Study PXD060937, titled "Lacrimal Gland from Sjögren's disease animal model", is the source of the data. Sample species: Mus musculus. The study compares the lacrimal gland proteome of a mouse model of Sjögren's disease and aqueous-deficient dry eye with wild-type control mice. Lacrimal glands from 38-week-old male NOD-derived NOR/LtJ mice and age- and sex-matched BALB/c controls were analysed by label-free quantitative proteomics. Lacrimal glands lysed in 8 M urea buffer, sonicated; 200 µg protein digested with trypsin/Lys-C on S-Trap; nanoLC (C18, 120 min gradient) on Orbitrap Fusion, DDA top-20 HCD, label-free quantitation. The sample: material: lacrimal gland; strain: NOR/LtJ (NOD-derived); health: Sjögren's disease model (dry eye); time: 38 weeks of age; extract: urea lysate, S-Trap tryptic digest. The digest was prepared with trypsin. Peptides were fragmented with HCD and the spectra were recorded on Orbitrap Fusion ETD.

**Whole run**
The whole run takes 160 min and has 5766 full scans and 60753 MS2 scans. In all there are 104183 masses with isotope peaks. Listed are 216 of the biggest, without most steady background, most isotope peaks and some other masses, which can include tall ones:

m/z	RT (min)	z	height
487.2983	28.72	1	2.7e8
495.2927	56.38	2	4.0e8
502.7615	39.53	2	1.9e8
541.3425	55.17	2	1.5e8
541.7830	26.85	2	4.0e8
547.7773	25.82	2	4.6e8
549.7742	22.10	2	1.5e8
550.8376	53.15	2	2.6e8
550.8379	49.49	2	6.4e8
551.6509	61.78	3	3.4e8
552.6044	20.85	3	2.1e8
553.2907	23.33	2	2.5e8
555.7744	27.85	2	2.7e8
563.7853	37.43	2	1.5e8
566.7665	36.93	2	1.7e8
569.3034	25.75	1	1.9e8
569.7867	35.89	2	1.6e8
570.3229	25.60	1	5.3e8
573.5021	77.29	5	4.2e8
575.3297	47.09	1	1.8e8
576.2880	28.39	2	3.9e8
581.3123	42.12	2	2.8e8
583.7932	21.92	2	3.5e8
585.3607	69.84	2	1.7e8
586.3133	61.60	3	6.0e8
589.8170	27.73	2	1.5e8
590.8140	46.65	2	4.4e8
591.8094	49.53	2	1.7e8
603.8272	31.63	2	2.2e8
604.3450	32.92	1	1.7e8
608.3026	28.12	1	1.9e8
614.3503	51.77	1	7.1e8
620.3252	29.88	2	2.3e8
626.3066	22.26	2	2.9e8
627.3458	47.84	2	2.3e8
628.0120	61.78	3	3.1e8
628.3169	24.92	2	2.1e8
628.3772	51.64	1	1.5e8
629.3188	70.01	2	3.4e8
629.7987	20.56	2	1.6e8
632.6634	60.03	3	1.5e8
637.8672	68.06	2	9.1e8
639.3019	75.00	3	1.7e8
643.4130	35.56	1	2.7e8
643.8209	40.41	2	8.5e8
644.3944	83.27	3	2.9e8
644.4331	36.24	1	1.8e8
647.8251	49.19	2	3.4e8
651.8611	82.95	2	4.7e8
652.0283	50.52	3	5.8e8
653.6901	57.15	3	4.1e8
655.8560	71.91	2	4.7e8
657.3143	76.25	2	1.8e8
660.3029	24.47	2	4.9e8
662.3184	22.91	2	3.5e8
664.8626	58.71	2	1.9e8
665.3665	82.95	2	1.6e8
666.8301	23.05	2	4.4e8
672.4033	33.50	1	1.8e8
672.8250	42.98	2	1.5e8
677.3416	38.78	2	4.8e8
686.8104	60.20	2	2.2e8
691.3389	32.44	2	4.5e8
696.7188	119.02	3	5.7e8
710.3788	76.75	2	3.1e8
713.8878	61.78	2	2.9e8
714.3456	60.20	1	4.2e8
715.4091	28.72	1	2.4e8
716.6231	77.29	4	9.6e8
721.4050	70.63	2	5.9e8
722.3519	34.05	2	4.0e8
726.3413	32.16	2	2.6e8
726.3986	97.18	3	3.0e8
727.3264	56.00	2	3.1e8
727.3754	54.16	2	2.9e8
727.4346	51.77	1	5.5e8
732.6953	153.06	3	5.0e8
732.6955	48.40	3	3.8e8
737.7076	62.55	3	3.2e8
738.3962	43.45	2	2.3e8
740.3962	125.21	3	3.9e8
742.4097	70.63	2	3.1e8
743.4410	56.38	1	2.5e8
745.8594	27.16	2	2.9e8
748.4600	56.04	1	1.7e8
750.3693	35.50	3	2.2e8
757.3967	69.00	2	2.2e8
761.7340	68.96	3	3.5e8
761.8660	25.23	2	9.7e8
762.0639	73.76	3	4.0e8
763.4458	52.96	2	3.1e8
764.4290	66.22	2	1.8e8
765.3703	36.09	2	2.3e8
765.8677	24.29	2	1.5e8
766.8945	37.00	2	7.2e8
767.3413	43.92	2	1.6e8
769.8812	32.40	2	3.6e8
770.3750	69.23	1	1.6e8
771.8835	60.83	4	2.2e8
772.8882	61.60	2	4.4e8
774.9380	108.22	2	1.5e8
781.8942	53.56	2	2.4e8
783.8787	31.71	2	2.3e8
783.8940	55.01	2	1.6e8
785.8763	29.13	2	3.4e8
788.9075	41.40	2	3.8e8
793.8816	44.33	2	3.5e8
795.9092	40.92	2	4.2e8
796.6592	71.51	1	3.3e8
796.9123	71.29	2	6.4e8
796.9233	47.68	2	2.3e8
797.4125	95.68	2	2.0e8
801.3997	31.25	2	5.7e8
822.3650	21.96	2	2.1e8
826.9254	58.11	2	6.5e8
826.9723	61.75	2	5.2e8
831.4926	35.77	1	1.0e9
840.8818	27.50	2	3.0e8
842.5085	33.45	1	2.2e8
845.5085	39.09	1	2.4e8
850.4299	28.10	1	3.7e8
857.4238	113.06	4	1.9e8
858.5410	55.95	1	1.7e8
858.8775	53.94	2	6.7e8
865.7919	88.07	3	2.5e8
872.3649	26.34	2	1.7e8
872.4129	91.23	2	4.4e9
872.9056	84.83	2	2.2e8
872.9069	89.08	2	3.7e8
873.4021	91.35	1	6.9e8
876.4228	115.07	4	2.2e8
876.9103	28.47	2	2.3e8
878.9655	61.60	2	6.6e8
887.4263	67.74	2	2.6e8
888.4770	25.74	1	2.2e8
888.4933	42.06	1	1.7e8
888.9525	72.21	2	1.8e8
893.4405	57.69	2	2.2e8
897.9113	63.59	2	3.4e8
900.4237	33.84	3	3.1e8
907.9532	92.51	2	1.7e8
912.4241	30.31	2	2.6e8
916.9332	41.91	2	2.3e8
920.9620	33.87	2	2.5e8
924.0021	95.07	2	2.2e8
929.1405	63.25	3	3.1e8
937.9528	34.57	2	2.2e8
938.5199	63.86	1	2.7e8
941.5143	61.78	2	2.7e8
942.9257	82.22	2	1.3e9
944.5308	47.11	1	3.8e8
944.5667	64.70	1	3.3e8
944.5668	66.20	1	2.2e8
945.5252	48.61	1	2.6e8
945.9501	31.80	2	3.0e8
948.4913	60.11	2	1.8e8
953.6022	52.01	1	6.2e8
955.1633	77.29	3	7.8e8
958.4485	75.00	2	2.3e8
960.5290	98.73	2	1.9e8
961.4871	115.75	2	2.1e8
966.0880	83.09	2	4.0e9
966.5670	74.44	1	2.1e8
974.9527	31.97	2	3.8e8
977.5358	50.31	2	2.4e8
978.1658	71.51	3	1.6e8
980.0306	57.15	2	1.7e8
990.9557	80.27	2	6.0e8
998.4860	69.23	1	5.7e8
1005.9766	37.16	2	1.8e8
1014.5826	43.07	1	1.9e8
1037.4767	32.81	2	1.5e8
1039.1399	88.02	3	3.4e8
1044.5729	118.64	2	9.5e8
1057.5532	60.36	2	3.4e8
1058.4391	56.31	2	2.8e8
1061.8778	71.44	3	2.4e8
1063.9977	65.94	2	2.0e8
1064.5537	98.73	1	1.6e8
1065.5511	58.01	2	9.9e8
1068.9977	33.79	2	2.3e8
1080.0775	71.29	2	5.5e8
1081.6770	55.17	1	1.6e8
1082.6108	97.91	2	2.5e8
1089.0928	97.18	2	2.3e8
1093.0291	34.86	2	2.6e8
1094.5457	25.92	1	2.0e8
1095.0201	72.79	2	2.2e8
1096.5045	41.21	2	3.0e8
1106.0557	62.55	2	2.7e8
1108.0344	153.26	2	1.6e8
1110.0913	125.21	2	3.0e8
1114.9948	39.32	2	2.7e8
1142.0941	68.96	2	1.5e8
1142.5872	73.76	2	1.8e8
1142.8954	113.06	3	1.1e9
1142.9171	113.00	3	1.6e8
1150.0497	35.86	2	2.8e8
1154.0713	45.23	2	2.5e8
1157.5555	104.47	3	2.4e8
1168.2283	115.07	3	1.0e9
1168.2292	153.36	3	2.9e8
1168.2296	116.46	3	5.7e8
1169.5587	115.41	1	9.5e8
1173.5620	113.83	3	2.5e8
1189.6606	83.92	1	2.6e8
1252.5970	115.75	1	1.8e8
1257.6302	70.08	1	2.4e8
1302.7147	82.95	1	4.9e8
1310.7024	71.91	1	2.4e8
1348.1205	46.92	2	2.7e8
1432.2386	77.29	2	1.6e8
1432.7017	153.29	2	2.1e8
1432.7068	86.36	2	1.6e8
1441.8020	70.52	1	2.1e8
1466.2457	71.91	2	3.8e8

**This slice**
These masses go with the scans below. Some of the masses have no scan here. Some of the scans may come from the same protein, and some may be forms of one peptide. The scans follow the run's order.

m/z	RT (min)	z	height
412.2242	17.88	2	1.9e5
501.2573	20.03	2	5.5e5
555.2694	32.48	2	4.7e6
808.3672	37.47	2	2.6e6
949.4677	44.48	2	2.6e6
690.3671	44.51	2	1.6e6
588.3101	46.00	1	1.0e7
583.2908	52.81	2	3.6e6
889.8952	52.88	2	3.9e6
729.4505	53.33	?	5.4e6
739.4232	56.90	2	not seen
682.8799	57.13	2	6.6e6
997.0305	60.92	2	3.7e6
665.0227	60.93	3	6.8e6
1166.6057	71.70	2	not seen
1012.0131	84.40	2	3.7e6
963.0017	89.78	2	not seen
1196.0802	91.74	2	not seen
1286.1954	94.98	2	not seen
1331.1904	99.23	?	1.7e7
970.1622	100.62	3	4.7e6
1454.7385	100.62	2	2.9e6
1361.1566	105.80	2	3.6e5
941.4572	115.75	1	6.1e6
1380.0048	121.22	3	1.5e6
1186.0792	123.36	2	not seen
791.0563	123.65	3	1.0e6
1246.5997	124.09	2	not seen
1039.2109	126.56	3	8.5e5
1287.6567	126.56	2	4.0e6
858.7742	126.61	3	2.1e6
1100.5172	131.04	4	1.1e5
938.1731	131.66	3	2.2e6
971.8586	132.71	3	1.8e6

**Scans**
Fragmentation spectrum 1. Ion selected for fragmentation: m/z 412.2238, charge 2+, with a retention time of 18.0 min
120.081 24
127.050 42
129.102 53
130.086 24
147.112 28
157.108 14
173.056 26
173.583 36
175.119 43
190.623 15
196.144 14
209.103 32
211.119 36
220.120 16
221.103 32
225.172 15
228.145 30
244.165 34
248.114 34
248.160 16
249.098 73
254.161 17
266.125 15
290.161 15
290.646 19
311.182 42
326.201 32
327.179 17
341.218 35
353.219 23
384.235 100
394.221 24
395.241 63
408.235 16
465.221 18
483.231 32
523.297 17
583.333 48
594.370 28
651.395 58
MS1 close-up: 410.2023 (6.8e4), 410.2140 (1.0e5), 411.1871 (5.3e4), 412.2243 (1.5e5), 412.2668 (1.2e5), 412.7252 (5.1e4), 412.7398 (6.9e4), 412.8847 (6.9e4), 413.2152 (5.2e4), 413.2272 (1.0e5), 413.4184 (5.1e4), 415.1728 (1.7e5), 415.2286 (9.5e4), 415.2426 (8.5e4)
Proposed peptide: GDGPRPPK (98%)
Marked peaks: 129.10: y1-H2O, 130.09: y1-NH3, 147.11: y1, 173.06: b2, 244.17: y2, 290.65: b6++, 311.18: internal GPR, 326.20: y6++, 341.22: y3, 408.24: internal GPRP, 465.22: b5-H2O, 483.23: b5, 594.37: y5, 651.40: y6

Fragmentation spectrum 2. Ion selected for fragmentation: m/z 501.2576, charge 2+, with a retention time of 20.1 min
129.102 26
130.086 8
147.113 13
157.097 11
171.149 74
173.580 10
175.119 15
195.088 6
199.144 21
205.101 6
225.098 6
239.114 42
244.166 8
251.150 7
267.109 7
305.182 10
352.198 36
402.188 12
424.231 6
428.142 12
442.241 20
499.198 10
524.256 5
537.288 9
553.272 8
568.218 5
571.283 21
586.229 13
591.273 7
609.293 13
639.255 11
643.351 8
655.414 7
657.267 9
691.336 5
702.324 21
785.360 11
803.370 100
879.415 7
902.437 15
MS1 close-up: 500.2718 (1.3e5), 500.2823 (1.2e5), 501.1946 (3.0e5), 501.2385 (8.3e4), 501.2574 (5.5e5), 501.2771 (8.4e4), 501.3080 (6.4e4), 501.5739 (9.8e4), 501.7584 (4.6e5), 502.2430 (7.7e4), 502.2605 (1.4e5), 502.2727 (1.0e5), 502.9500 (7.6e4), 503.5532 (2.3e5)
Proposed peptide: VVTMEHSAK (99%)
Marked peaks: 129.10: y1-H2O, 130.09: y1-NH3, 147.11: y1, 171.15: a2, 199.14: b2, 225.10: internal HS, 239.11: internal EH-CO, 267.11: internal EH, 305.18: y3, 402.19: y7++, 424.23: y4-H2O, 442.24: y4, 499.20: internal TMEH, 553.27: y5-H2O, 571.28: y5, 702.32: y6, 785.36: y7-H2O, 803.37: y7, 902.44: y8

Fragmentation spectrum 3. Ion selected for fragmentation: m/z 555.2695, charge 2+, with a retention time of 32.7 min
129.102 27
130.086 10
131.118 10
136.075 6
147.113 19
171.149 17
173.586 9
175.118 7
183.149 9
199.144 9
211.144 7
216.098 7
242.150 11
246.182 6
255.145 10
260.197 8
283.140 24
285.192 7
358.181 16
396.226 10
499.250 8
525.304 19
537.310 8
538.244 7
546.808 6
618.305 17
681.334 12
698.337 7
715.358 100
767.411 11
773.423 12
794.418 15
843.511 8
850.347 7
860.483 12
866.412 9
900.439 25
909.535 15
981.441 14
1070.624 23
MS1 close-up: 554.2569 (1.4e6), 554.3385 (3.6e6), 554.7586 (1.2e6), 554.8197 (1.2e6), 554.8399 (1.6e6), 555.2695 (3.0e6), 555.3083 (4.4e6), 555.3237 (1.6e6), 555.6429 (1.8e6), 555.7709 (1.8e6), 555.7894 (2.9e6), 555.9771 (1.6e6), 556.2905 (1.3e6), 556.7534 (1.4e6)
Proposed peptide: KDSQIC(mmts)ELK (90%)
Marked peaks: 129.10: y1-H2O, 130.09: y1-NH3, 147.11: y1, 260.20: y2, 850.35: b7, 866.41: y7, 981.44: y8
Looks chimeric with: LPGQPPASMGR, 2+, precursor 555.79. Ions: 175.12: y1, 211.14: b2, 396.23: b4, 618.31: y6, 715.36: y7, 900.44: y9

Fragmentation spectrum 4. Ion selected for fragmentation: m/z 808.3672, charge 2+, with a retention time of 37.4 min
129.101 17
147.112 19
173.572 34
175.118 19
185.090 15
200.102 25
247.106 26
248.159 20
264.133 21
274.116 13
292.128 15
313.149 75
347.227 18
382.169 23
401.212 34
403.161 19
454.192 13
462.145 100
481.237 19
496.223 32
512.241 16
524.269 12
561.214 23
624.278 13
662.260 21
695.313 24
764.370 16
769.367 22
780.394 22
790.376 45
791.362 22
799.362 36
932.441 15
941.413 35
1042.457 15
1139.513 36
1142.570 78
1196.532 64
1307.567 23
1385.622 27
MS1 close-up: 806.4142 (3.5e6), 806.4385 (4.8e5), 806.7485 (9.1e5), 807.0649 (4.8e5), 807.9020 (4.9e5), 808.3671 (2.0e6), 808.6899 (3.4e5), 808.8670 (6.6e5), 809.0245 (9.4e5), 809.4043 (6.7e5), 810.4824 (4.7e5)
Proposed peptide: QYQGPTGDSSATFEK (99%)
Marked peaks: 129.10: y1-H2O, 147.11: y1, 264.13: a2, 274.12: b2-H2O, 292.13: b2, 313.15: internal GPTG, 403.16: b3-NH3, 524.27: y4, 769.37: y7, 941.41: y9, 1042.46: y10, 1139.51: y11, 1196.53: y12, 1307.57: y13-NH3

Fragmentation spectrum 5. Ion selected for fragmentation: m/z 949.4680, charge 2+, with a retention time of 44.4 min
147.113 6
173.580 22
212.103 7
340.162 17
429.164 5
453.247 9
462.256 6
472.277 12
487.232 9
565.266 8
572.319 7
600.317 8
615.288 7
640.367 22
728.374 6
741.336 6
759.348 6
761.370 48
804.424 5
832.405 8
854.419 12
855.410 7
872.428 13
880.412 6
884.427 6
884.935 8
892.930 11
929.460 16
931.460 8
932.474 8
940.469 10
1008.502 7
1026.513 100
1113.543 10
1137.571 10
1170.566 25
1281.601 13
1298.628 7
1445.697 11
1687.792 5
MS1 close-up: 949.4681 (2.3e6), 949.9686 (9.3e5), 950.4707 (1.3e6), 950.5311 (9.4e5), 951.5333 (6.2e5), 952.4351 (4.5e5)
Proposed peptide: IPNQFQGSPPAPSDESVK (99%)
Marked peaks: 147.11: y1, 212.10: internal PN, 340.16: internal PNQ, 429.16: internal PSDE, 453.25: b4, 462.26: y4, 487.23: internal PNQF, 565.27: internal PPAPSD, 572.32: a5, 600.32: b5, 615.29: internal PNQFQ, 728.37: b6, 761.37: y7, 832.41: y8, 854.42: b8-H2O, 855.41: b8-NH3, 872.43: b8, 892.93: y17++, 929.46: y9, 940.47: prec-H2O++, 1008.50: y10-H2O, 1026.51: y10, 1113.54: y11, 1137.57: b11, 1170.57: y12, 1281.60: y13-NH3, 1298.63: y13, 1445.70: y14, 1687.79: y16

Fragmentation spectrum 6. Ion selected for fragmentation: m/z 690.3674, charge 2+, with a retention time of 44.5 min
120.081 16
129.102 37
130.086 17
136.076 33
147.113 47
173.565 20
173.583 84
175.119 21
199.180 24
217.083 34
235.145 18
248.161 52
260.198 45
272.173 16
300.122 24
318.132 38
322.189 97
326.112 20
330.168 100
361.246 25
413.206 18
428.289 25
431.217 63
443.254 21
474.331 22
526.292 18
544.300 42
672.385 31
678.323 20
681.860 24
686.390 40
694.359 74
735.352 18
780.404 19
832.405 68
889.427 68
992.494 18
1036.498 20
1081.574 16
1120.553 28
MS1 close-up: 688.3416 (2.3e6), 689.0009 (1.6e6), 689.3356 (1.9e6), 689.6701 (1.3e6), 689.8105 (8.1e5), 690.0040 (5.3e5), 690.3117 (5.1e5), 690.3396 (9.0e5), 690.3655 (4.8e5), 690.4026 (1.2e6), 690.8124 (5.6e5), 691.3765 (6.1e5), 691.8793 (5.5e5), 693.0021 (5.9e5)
Proposed peptide: IPRPDDPSNQIK (85%)
Marked peaks: 129.10: y1-H2O, 130.09: y1-NH3, 147.11: y1, 260.20: y2, 300.12: internal DPS, 431.22: b8-NH3++, 678.32: internal PRPDDP, 681.86: prec-NH3++, 686.39: y6, 694.36: b6, 992.49: b9, 1120.55: b10

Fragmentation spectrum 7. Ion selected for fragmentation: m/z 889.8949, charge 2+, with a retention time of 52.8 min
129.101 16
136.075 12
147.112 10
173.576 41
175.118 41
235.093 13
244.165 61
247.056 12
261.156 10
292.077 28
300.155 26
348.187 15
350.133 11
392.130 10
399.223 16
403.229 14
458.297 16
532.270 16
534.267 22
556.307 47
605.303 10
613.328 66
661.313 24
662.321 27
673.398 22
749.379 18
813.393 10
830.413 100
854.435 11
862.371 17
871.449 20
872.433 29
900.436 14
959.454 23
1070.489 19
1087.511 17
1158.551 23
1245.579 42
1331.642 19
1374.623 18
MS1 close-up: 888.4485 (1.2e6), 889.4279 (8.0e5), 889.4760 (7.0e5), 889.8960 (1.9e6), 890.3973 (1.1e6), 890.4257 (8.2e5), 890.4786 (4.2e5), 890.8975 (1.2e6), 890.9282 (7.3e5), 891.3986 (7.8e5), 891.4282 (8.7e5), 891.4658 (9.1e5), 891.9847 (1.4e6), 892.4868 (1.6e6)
Proposed peptide: AAC(mmts)LESAQEPAGAWSNK (99%)
Marked peaks: 129.10: y1-H2O, 147.11: y1, 261.16: y2, 292.08: b3, 348.19: y3, 392.13: internal C(mmts)LE, 534.27: y4, 605.30: y5, 662.32: y6, 813.39: y8-NH3, 830.41: y8, 959.45: y9, 1070.49: y10-NH3, 1087.51: y10, 1158.55: y11, 1245.58: y12, 1374.62: y13

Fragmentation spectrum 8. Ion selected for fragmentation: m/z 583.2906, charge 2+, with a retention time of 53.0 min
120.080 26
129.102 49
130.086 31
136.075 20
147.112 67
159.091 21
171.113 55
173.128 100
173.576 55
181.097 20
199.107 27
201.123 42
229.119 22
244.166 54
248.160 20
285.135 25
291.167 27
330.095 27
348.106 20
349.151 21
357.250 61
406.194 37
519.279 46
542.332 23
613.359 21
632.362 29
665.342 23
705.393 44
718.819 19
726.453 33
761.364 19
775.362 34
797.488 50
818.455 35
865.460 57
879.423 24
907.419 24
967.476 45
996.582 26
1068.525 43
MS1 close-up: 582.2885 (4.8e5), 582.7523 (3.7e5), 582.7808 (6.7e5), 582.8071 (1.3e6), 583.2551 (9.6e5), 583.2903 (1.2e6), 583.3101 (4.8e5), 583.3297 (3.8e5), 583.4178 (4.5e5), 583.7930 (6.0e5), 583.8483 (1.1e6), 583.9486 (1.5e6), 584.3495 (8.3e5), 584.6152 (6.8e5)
Proposed peptide: PTC(mmts)LYGQLPK (99%)
Marked peaks: 129.10: y1-H2O, 130.09: y1-NH3, 136.08: immonium Y, 147.11: y1, 171.11: a2, 181.10: b2-H2O, 199.11: b2, 244.17: y2, 330.10: b3-H2O, 348.11: b3, 349.15: internal YGQ, 357.25: y3, 542.33: y5, 705.39: y6, 967.48: y8, 1068.53: y9

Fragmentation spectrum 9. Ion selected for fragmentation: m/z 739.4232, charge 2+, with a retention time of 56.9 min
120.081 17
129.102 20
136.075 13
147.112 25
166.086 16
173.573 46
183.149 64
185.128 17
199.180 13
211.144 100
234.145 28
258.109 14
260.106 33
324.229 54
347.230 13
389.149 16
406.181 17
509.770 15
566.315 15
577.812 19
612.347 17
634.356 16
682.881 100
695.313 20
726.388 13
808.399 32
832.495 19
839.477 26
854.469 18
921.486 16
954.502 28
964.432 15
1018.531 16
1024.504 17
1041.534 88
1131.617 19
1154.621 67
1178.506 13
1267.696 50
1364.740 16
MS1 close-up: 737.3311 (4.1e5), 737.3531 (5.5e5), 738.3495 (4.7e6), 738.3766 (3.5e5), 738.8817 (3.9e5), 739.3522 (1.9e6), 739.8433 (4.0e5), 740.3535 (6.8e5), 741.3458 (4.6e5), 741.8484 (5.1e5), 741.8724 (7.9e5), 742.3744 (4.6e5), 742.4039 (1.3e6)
Proposed peptide: IPLLSDLNHQISK (99%)
Marked peaks: 129.10: y1-H2O, 147.11: y1, 183.15: a2, 211.14: b2, 234.15: y2, 324.23: b3, 347.23: y3, 566.32: b10++, 577.81: y10++, 612.35: y5, 634.36: y11++, 682.88: y12++, 726.39: y6, 839.48: y7, 954.50: y8, 1024.50: y9-NH3, 1041.53: y9, 1131.62: b10, 1154.62: y10, 1267.70: y11, 1364.74: y12

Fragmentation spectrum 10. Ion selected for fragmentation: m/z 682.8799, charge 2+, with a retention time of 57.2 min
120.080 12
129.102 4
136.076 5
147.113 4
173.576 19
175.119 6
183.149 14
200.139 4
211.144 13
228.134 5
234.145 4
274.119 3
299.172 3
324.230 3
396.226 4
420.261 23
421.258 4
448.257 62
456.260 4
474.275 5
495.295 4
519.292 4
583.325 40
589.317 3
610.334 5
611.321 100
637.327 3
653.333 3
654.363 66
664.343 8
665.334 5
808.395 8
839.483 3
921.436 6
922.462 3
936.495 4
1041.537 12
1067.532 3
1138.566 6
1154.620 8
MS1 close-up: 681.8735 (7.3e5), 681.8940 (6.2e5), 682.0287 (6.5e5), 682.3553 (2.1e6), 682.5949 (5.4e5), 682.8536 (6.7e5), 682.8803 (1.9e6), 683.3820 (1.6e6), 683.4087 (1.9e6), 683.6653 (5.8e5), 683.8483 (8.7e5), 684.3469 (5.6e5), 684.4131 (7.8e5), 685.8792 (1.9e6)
Compared with scan 9, this peptide measures about 113.09 Da lighter. The peaks in common include scan 9's y1, y2, y7, y9 and y10. Moved by the same mass: that scan's b3 to 211.14 (b2 here).
Proposed peptide: PLLSDLNHQISK (70%)
Marked peaks: 129.10: y1-H2O, 147.11: y1, 183.15: a2, 211.14: b2, 234.15: y2, 324.23: b3, 839.48: y7, 936.50: y8-H2O, 1041.54: y9, 1154.62: y10

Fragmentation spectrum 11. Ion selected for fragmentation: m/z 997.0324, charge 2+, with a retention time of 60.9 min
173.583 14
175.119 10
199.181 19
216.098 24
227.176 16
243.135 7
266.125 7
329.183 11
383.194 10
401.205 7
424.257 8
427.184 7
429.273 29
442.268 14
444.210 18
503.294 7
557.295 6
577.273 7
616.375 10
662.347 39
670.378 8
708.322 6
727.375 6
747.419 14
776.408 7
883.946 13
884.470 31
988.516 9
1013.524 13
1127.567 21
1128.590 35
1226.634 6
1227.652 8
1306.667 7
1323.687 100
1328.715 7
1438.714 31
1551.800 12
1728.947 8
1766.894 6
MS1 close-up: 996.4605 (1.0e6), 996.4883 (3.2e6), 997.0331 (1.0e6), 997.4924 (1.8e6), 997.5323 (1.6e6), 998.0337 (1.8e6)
Proposed peptide: IISQLDPVNEHMLNTIR (99%)
Marked peaks: 175.12: y1, 199.18: a2, 216.10: internal SQ, 227.18: b2, 329.18: internal ISQ, 424.26: b4-H2O, 442.27: b4, 444.21: internal SQLD, 503.29: y4, 577.27: internal PVNEH, 616.38: y5, 662.35: y11++, 670.38: b6, 747.42: y6, 776.41: y13++, 883.95: y15++, 884.47: y7, 988.52: prec-NH3++, 1013.52: y8, 1127.57: y9, 1226.63: y10, 1306.67: y11-NH3, 1323.69: y11, 1438.71: y12, 1551.80: y13, 1766.89: y15

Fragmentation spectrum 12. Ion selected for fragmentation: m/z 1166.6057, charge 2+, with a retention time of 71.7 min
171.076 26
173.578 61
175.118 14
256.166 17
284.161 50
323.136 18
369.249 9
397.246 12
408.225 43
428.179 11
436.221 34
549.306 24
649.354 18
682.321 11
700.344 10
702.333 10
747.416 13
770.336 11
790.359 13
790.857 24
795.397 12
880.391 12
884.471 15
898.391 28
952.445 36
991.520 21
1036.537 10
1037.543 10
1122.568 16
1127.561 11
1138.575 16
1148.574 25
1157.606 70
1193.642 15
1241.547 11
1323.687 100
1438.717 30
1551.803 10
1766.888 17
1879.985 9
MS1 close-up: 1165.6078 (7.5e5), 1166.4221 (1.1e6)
Against scan 11, this peptide measures about 339.15 Da heavier. The peaks in common include scan 11's y1, y6, y7, y9, y11, y12, y13 and y15.
Proposed peptide: QPNIISQLDPVNEHMLNTIR (90%)
Marked peaks: 175.12: y1, 323.14: b3-NH3, 436.22: b4-NH3, 549.31: b5-NH3, 747.42: y6, 884.47: y7, 991.52: b9-H2O, 1127.56: y9, 1157.61: prec-H2O++, 1323.69: y11, 1438.72: y12, 1551.80: y13, 1766.89: y15, 1879.99: y16

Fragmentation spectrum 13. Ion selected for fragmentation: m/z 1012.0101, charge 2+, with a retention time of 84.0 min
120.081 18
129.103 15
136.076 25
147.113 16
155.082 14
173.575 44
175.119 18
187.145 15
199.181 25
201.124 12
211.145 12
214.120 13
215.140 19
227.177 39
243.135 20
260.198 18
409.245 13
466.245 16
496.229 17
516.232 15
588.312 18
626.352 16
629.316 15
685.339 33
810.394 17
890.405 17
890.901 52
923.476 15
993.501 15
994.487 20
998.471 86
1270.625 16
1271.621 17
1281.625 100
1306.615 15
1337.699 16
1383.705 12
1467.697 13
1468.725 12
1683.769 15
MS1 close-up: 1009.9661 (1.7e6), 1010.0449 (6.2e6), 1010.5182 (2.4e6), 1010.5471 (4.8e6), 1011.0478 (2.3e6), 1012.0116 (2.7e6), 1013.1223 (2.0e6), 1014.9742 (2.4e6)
Proposed peptide: ILIDTGEPSVPEYISC(mmts)LK (90%)
Marked peaks: 129.10: y1-H2O, 136.08: immonium Y, 147.11: y1, 199.18: a2, 201.12: internal IS, 227.18: b2, 260.20: y2, 496.23: y4, 998.47: y8, 1281.63: y11, 1467.70: y13, 1683.77: y15

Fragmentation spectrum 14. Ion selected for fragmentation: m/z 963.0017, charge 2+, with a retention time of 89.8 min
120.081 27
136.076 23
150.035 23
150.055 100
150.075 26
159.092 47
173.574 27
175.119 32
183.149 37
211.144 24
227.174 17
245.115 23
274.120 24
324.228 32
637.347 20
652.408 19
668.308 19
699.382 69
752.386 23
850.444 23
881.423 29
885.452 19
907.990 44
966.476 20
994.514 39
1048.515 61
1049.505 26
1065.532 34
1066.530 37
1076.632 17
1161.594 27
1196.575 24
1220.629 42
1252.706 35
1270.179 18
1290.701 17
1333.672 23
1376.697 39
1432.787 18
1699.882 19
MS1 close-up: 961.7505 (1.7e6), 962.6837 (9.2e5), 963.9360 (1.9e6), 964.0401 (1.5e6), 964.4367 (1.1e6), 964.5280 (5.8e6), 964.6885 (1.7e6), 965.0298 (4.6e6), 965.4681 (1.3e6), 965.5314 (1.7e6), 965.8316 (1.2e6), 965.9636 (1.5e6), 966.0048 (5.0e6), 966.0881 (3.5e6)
Proposed peptide: not identified

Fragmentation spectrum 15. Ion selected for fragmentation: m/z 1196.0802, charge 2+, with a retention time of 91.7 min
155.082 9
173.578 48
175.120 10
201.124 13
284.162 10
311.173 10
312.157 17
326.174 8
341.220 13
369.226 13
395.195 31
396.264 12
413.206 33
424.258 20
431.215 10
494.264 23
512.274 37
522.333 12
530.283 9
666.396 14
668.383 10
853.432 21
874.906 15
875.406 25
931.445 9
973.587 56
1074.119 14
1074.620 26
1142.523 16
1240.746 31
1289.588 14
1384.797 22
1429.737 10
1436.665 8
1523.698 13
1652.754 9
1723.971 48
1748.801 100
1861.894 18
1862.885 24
Proposed peptide: ETVTVLPGASFFSSDESFAMIR (90%)
Marked peaks: 175.12: y1, 312.16: b3-H2O, 413.21: b4-H2O, 431.22: b4, 512.27: b5-H2O, 530.28: b5, 853.43: y7, 874.91: y16++, 875.41: y16++ iso1, 931.45: y17++, 1142.52: y10, 1289.59: y11, 1436.67: y12, 1523.70: y13, 1748.80: y16, 1861.89: y17, 1862.89: y17 iso1

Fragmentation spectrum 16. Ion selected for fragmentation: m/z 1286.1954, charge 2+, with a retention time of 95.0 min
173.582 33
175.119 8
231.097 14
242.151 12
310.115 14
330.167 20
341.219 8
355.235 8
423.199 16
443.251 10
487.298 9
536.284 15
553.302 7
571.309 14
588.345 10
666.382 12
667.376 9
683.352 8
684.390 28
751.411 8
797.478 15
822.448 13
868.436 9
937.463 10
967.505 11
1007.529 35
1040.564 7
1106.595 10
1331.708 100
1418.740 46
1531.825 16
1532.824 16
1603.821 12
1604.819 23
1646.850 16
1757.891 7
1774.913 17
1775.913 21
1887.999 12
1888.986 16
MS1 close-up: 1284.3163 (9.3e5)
Proposed peptide: TEVLQLIQDLSPQVGQAYTGAALR (99%)
Marked peaks: 175.12: y1, 231.10: b2, 242.15: internal LQ, 330.17: b3, 341.22: internal VLQ, 355.24: internal LQL, 443.25: b4, 487.30: y5, 553.30: b5-H2O, 571.31: b5, 588.35: y6, 666.38: b6-H2O, 684.39: b6, 751.41: y7, 797.48: b7, 822.45: y8, 1007.53: y10, 1040.56: b9, 1106.60: y11, 1331.71: y13, 1418.74: y14, 1531.83: y15, 1532.82: y15 iso1, 1646.85: y16, 1757.89: y17-NH3, 1774.91: y17, 1775.91: y17 iso1, 1888.00: y18
Looks chimeric with: DGHLLFGQVPLVEIDGMMLTQTR, 2+, precursor 1285.66. Ions: 310.12: b3, 423.20: b4, 536.28: b5, 683.35: b6, 868.44: b8, 937.46: y8, 967.51: b9, 1603.82: y14

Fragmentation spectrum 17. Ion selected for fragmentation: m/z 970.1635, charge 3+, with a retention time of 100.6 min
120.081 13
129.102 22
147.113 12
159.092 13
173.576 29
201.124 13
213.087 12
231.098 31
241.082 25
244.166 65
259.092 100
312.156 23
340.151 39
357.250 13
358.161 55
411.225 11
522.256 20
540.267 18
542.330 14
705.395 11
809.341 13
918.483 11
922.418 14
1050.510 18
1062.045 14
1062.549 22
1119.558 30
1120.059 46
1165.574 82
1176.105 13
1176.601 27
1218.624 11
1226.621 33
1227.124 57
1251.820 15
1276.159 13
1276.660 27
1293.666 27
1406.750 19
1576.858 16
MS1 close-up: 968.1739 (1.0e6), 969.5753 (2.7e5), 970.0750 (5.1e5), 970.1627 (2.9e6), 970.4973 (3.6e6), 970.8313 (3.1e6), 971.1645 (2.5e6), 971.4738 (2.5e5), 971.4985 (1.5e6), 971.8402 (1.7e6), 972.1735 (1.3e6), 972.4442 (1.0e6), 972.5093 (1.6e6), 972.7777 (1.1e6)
Relative to scan 8, the neutral mass is about 1742.90 Da heavier. Recurring here: that scan's y1, y2, y3, y5 and y6.
Proposed peptide: EEVVTIDTWMQGLLKPTC(mmts)LYGQLPK (99%)
Marked peaks: 129.10: y1-H2O, 147.11: y1, 159.09: immonium W, 201.12: internal VT, 231.10: a2, 241.08: b2-H2O, 244.17: y2, 259.09: b2, 340.15: b3-H2O, 357.25: y3, 358.16: b3, 540.27: b5-H2O, 542.33: y5, 705.40: y6, 918.48: y16++, 1050.51: y9-H2O, 1062.05: y18++, 1062.55: y18++ iso1, 1119.56: y19++, 1120.06: y19++ iso1, 1165.57: y10, 1176.11: y20++, 1176.60: y20++ iso1, 1226.62: y21++, 1227.12: y21++ iso1, 1276.16: y22++, 1276.66: y22++ iso1, 1293.67: y11, 1406.75: y12, 1576.86: y14

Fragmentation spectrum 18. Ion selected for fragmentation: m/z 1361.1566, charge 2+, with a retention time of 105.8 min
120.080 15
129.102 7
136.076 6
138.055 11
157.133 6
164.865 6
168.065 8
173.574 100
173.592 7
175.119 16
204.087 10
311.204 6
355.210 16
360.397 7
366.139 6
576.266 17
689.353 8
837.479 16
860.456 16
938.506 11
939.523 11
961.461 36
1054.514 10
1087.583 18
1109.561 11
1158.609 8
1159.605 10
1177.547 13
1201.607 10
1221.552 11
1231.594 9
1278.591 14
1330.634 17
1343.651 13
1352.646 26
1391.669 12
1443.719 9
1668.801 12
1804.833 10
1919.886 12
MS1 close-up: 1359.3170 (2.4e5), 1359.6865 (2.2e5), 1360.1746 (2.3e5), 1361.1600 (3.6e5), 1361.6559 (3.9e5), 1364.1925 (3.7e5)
Proposed peptide: DFLEALLDHFEITSEPETSVTGDR (90%)
Marked peaks: 120.08: immonium F, 175.12: y1, 576.27: b5, 689.35: b6, 961.46: y9, 1054.51: b9, 1177.55: y11, 1201.61: b10, 1278.59: y12, 1330.63: b11, 1352.65: prec-NH3++, 1391.67: y13, 1443.72: b12, 1804.83: y16, 1919.89: y17

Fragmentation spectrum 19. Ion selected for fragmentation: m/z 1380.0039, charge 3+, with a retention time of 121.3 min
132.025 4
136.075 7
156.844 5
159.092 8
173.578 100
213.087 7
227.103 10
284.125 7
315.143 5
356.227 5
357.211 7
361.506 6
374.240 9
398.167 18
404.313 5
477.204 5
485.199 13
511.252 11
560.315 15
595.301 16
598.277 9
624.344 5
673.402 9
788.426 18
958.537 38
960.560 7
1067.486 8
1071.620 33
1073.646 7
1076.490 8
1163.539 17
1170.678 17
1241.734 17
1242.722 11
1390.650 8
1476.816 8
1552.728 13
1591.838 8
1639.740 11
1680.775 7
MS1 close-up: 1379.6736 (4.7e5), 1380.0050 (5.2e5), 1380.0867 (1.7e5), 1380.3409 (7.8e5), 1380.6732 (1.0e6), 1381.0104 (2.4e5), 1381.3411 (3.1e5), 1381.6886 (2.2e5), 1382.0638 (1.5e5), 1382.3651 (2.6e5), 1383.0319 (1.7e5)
Proposed peptide: not identified

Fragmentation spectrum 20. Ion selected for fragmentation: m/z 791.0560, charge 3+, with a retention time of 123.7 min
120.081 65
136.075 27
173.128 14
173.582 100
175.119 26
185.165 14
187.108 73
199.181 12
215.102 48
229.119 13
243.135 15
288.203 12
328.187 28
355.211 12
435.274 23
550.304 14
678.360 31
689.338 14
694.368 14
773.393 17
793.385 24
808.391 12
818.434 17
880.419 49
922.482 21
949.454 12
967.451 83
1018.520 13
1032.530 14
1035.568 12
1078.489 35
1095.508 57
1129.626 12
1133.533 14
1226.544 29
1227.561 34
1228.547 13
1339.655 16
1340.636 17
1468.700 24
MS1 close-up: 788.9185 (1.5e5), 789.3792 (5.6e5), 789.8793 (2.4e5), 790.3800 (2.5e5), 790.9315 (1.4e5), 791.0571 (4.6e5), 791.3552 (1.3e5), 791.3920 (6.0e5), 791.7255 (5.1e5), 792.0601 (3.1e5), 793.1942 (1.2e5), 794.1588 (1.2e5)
Proposed peptide: DVLFSDLIELMQSSDQDFLR (99%)
Marked peaks: 120.08: immonium F, 175.12: y1, 187.11: a2, 215.10: b2, 229.12: internal DL, 243.14: internal IE, 288.20: y2, 328.19: b3, 435.27: y3, 550.30: y4, 678.36: y5, 793.39: y6, 880.42: y7, 949.45: y8-H2O, 967.45: y8, 1032.53: b9, 1078.49: y9-NH3, 1095.51: y9, 1226.54: y10

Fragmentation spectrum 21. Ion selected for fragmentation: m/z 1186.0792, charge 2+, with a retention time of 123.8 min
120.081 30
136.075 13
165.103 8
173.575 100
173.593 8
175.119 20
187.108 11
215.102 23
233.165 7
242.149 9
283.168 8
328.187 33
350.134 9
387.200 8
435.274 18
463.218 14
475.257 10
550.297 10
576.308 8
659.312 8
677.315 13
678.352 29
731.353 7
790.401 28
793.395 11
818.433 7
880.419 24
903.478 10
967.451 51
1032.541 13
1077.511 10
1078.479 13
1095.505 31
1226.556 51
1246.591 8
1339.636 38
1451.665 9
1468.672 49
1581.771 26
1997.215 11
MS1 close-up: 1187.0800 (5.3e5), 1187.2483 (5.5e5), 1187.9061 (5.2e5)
Same neutral mass as scan 20, in a different charge state and at about the same time. Recurring here: that scan's y3, y4, y5, y6, y7, y8, y9 and y10.
Proposed peptide: DVLFSDLIELMQSSDQDFLR (99%)
Marked peaks: 120.08: immonium F, 175.12: y1, 187.11: a2, 215.10: b2, 328.19: b3, 350.13: internal FSD, 435.27: y3, 463.22: internal LFSD, 475.26: b4, 550.30: y4, 659.31: b6-H2O, 677.32: b6, 678.35: y5, 790.40: b7, 793.40: y6, 880.42: y7, 903.48: b8, 967.45: y8, 1032.54: b9, 1077.51: y9-H2O, 1078.48: y9-NH3, 1095.51: y9, 1226.56: y10, 1339.64: y11, 1451.67: y12-NH3, 1468.67: y12, 1581.77: y13

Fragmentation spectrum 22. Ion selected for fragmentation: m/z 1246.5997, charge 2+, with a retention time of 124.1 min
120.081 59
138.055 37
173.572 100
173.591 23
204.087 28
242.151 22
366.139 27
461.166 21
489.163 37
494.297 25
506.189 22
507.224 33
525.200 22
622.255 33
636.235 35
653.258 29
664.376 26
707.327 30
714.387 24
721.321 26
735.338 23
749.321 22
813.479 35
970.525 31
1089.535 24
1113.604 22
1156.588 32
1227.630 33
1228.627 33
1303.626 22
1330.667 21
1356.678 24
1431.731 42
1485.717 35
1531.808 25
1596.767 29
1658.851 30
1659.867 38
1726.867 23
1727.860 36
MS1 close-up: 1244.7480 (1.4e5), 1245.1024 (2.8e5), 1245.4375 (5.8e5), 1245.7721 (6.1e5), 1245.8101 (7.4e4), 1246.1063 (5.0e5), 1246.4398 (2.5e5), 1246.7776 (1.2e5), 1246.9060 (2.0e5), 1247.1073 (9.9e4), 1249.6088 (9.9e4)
Proposed peptide: QDDFFILQEEAADSFLESIFK (90%)
Marked peaks: 120.08: immonium F, 489.16: b4-NH3, 494.30: y4, 506.19: b4, 525.20: internal DDFF, 636.24: b5-NH3, 653.26: b5, 749.32: b6-NH3, 970.53: y8, 1156.59: y10, 1227.63: y11, 1228.63: y11 iso1, 1356.68: y12, 1485.72: y13, 1596.77: y14-NH3, 1726.87: y15, 1727.86: y15 iso1

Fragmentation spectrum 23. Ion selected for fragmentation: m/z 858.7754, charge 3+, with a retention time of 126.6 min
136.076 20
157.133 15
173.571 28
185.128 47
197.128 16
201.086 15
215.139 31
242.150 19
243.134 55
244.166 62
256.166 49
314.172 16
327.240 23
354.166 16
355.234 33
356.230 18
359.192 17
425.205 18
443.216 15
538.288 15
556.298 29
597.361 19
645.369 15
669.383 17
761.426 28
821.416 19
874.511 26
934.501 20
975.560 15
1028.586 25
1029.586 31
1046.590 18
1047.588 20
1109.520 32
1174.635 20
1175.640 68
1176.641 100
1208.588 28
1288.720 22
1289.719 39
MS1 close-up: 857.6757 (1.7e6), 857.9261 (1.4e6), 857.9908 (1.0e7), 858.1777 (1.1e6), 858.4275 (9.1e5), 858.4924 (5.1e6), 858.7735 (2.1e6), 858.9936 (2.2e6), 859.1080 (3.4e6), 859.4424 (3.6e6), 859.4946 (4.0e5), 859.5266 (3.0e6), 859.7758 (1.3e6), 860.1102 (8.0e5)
Proposed peptide: ELEALIQNLENVVEDYMLVDPK (90%)
Marked peaks: 136.08: immonium Y, 215.14: a2, 243.13: b2, 244.17: y2, 314.17: internal LEA, 354.17: b3-H2O, 355.23: internal LIQ, 359.19: y3, 425.21: b4-H2O, 443.22: b4, 538.29: b5-H2O, 556.30: b5, 669.38: b6, 1109.52: y9, 1208.59: y10

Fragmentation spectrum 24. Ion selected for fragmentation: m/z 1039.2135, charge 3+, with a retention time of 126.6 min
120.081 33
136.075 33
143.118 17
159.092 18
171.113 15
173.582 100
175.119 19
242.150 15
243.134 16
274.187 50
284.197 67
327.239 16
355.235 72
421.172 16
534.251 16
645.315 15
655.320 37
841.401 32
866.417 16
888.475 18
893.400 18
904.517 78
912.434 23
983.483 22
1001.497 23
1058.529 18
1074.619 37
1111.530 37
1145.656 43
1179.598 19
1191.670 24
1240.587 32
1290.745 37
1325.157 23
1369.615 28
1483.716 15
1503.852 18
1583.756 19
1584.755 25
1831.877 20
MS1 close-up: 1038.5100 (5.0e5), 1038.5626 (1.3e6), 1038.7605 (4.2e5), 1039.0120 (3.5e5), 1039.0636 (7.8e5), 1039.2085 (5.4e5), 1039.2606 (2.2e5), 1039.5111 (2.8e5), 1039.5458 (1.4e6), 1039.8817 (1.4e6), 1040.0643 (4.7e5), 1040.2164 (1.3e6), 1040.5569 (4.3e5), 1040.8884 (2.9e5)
Proposed peptide: GLLAIYQELLGLTFTLEEGAAAWHEDVR (99%)
Marked peaks: 120.08: immonium F, 136.08: immonium Y, 143.12: a2, 159.09: immonium W, 171.11: b2, 175.12: y1, 243.13: internal EL, 274.19: y2, 284.20: b3, 327.24: a4, 355.24: b4, 421.17: internal YQE, 655.32: y5, 841.40: y6, 888.48: b8, 912.43: y7, 983.48: y8, 1001.50: y18++, 1111.53: y10, 1240.59: y11, 1369.62: y12, 1583.76: y14, 1584.76: y14 iso1, 1831.88: y16

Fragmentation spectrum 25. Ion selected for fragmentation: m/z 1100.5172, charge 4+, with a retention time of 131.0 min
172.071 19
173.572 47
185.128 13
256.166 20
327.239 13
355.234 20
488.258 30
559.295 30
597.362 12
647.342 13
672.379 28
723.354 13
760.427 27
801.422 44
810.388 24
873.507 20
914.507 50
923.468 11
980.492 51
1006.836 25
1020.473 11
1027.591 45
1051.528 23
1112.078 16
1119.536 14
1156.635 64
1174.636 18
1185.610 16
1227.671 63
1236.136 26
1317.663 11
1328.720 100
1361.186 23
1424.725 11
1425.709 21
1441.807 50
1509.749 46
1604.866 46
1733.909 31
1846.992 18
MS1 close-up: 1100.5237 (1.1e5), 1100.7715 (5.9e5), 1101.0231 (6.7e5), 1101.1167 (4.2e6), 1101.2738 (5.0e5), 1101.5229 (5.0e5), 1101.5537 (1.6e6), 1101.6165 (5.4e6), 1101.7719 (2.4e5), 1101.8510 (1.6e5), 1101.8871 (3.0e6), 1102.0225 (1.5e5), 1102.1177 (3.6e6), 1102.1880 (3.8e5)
Proposed peptide: YLSQEEAQAVDQELFNEYQFSVDQLMELAGLSC(mmts)ATAIAK (60%)
Marked peaks: 723.35: y7, 810.39: y8, 923.47: y9, 980.49: y10, 1020.47: b9, 1051.53: y11, 1119.54: b10

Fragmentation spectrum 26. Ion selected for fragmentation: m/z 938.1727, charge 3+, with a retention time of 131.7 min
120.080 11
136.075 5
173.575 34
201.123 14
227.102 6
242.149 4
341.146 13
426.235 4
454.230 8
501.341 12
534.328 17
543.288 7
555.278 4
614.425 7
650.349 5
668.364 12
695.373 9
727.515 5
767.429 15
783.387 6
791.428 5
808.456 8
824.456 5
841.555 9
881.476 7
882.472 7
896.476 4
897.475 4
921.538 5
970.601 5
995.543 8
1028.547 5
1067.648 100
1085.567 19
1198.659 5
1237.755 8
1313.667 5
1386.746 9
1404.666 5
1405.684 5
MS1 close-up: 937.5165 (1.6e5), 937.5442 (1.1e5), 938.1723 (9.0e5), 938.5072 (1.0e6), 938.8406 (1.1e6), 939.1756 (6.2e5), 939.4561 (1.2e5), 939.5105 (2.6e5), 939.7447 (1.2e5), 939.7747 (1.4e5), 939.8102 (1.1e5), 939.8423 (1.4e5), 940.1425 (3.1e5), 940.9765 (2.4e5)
Proposed peptide: DIPN(deam)GATLLVGGFGLC(mmts)GIPENLIGALLK (80%)
Marked peaks: 120.08: immonium F, 201.12: a2, 227.10: internal PE, 242.15: internal IGA, 341.15: internal PEN, 454.23: internal IPEN, 501.34: y5, 534.33: y10++, 555.28: internal PN(deam)GATL, 614.43: y6, 727.52: y7, 783.39: b8, 841.56: y8, 896.48: b9, 897.48: b9 iso1, 970.60: y9, 995.54: b10, 1067.65: y10, 1237.76: y12, 1313.67: b14, 1386.75: y13

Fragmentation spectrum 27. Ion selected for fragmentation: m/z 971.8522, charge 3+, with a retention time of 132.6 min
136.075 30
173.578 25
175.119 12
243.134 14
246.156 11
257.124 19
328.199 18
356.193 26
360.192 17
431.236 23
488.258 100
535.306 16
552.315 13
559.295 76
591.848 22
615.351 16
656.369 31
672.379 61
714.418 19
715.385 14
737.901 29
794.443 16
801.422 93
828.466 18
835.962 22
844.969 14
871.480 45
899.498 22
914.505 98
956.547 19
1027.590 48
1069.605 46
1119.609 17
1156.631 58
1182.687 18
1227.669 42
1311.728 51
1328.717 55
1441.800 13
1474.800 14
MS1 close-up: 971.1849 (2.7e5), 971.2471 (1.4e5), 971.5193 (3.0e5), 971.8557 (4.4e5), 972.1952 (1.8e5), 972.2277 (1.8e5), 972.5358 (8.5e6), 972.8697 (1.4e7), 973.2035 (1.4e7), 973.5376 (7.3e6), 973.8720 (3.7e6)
Proposed peptide: no confident match

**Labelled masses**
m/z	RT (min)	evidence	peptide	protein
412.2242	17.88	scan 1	GDGPRPPK	Dhx9
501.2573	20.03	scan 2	VVTMEHSAK	Oxct1
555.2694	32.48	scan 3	KDSQIC(mmts)ELK	Manf
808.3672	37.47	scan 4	QYQGPTGDSSATFEK	Slc1a5
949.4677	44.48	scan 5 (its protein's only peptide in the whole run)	IPNQFQGSPPAPSDESVK	Hebp1 (rests on one peptide)
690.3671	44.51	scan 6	IPRPDDPSNQIK	Hdlbp
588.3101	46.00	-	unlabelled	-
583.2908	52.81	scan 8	PTC(mmts)LYGQLPK	Gstp1 (or a close relative)
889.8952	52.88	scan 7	AAC(mmts)LESAQEPAGAWSNK	Hdlbp
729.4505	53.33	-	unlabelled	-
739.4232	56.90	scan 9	IPLLSDLNHQISK	Prdx4
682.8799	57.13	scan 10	PLLSDLNHQISK (uncertain)	Prdx4, if the peptide is right
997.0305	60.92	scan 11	IISQLDPVNEHMLNTIR	Dhx9
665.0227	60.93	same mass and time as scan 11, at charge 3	IISQLDPVNEHMLNTIR	Dhx9
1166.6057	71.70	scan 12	QPNIISQLDPVNEHMLNTIR	Dhx9
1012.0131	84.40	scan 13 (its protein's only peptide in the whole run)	ILIDTGEPSVPEYISC(mmts)LK	Lactb2 (rests on one peptide)
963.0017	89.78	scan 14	unlabelled	-
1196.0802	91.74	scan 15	ETVTVLPGASFFSSDESFAMIR	Oxct1
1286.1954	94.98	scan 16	TEVLQLIQDLSPQVGQAYTGAALR	a variant or close relative of Col6a6
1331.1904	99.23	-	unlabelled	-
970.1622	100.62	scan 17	EEVVTIDTWMQGLLKPTC(mmts)LYGQLPK	Gstp1 (or a close relative)
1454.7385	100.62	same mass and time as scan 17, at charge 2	EEVVTIDTWMQGLLKPTC(mmts)LYGQLPK	Gstp1 (or a close relative)
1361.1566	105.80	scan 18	DFLEALLDHFEITSEPETSVTGDR	Col6a6
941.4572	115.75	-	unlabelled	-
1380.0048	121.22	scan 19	unlabelled	-
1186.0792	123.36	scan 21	DVLFSDLIELMQSSDQDFLR	Myo1f
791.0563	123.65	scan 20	DVLFSDLIELMQSSDQDFLR	Myo1f
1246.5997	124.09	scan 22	QDDFFILQEEAADSFLESIFK	Myo1f
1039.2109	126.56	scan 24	GLLAIYQELLGLTFTLEEGAAAWHEDVR	Thop1
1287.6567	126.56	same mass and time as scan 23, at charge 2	ELEALIQNLENVVEDYMLVDPK	Hdlbp
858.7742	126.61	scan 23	ELEALIQNLENVVEDYMLVDPK	Hdlbp
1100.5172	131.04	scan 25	YLSQEEAQAVDQELFNEYQFSVDQLMELAGLSC(mmts)ATAIAK (uncertain)	Naxe, if the peptide is right
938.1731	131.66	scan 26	DIPN(deam)GATLLVGGFGLC(mmts)GIPENLIGALLK (uncertain)	Oxct1, if the peptide is right
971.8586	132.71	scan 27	unlabelled	-

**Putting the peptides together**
- Scans 1, 11 and 12: 3 peptides of ATP-dependent RNA helicase A (Dhx9, O70133). These scans cover residues 1118-1137 and 1157-1164 of its 1380 residues.
- Scans 2 and 15: 2 peptides of Succinyl-CoA:3-ketoacid coenzyme A transferase 1, mitochondrial (Oxct1, Q9D0K2). These scans cover residues 369-390 and 438-446 of its 520 residues. Scan 26 may belong here too.
- Scans 6, 7 and 23: 3 peptides of Vigilin (Hdlbp, Q8VDJ3). These scans cover residues 51-67, 186-197 and 789-810 of its 1268 residues.
- Scans 8 and 17: 2 peptides of Glutathione S-transferase P 1 (Gstp1, P19157). These scans cover residues 31-55 of its 210 residues. Each could also come from a close relative.
- Scans 16 and 18: 2 peptides of Collagen alpha-6(VI) chain (Col6a6, Q8C6K9) or of its close relatives.
- Scans 20, 21 and 22: 2 peptides of Myosin IF (Myo1f, Q8CG29). These scans cover residues 522-541 and 828-848 of its 1098 residues.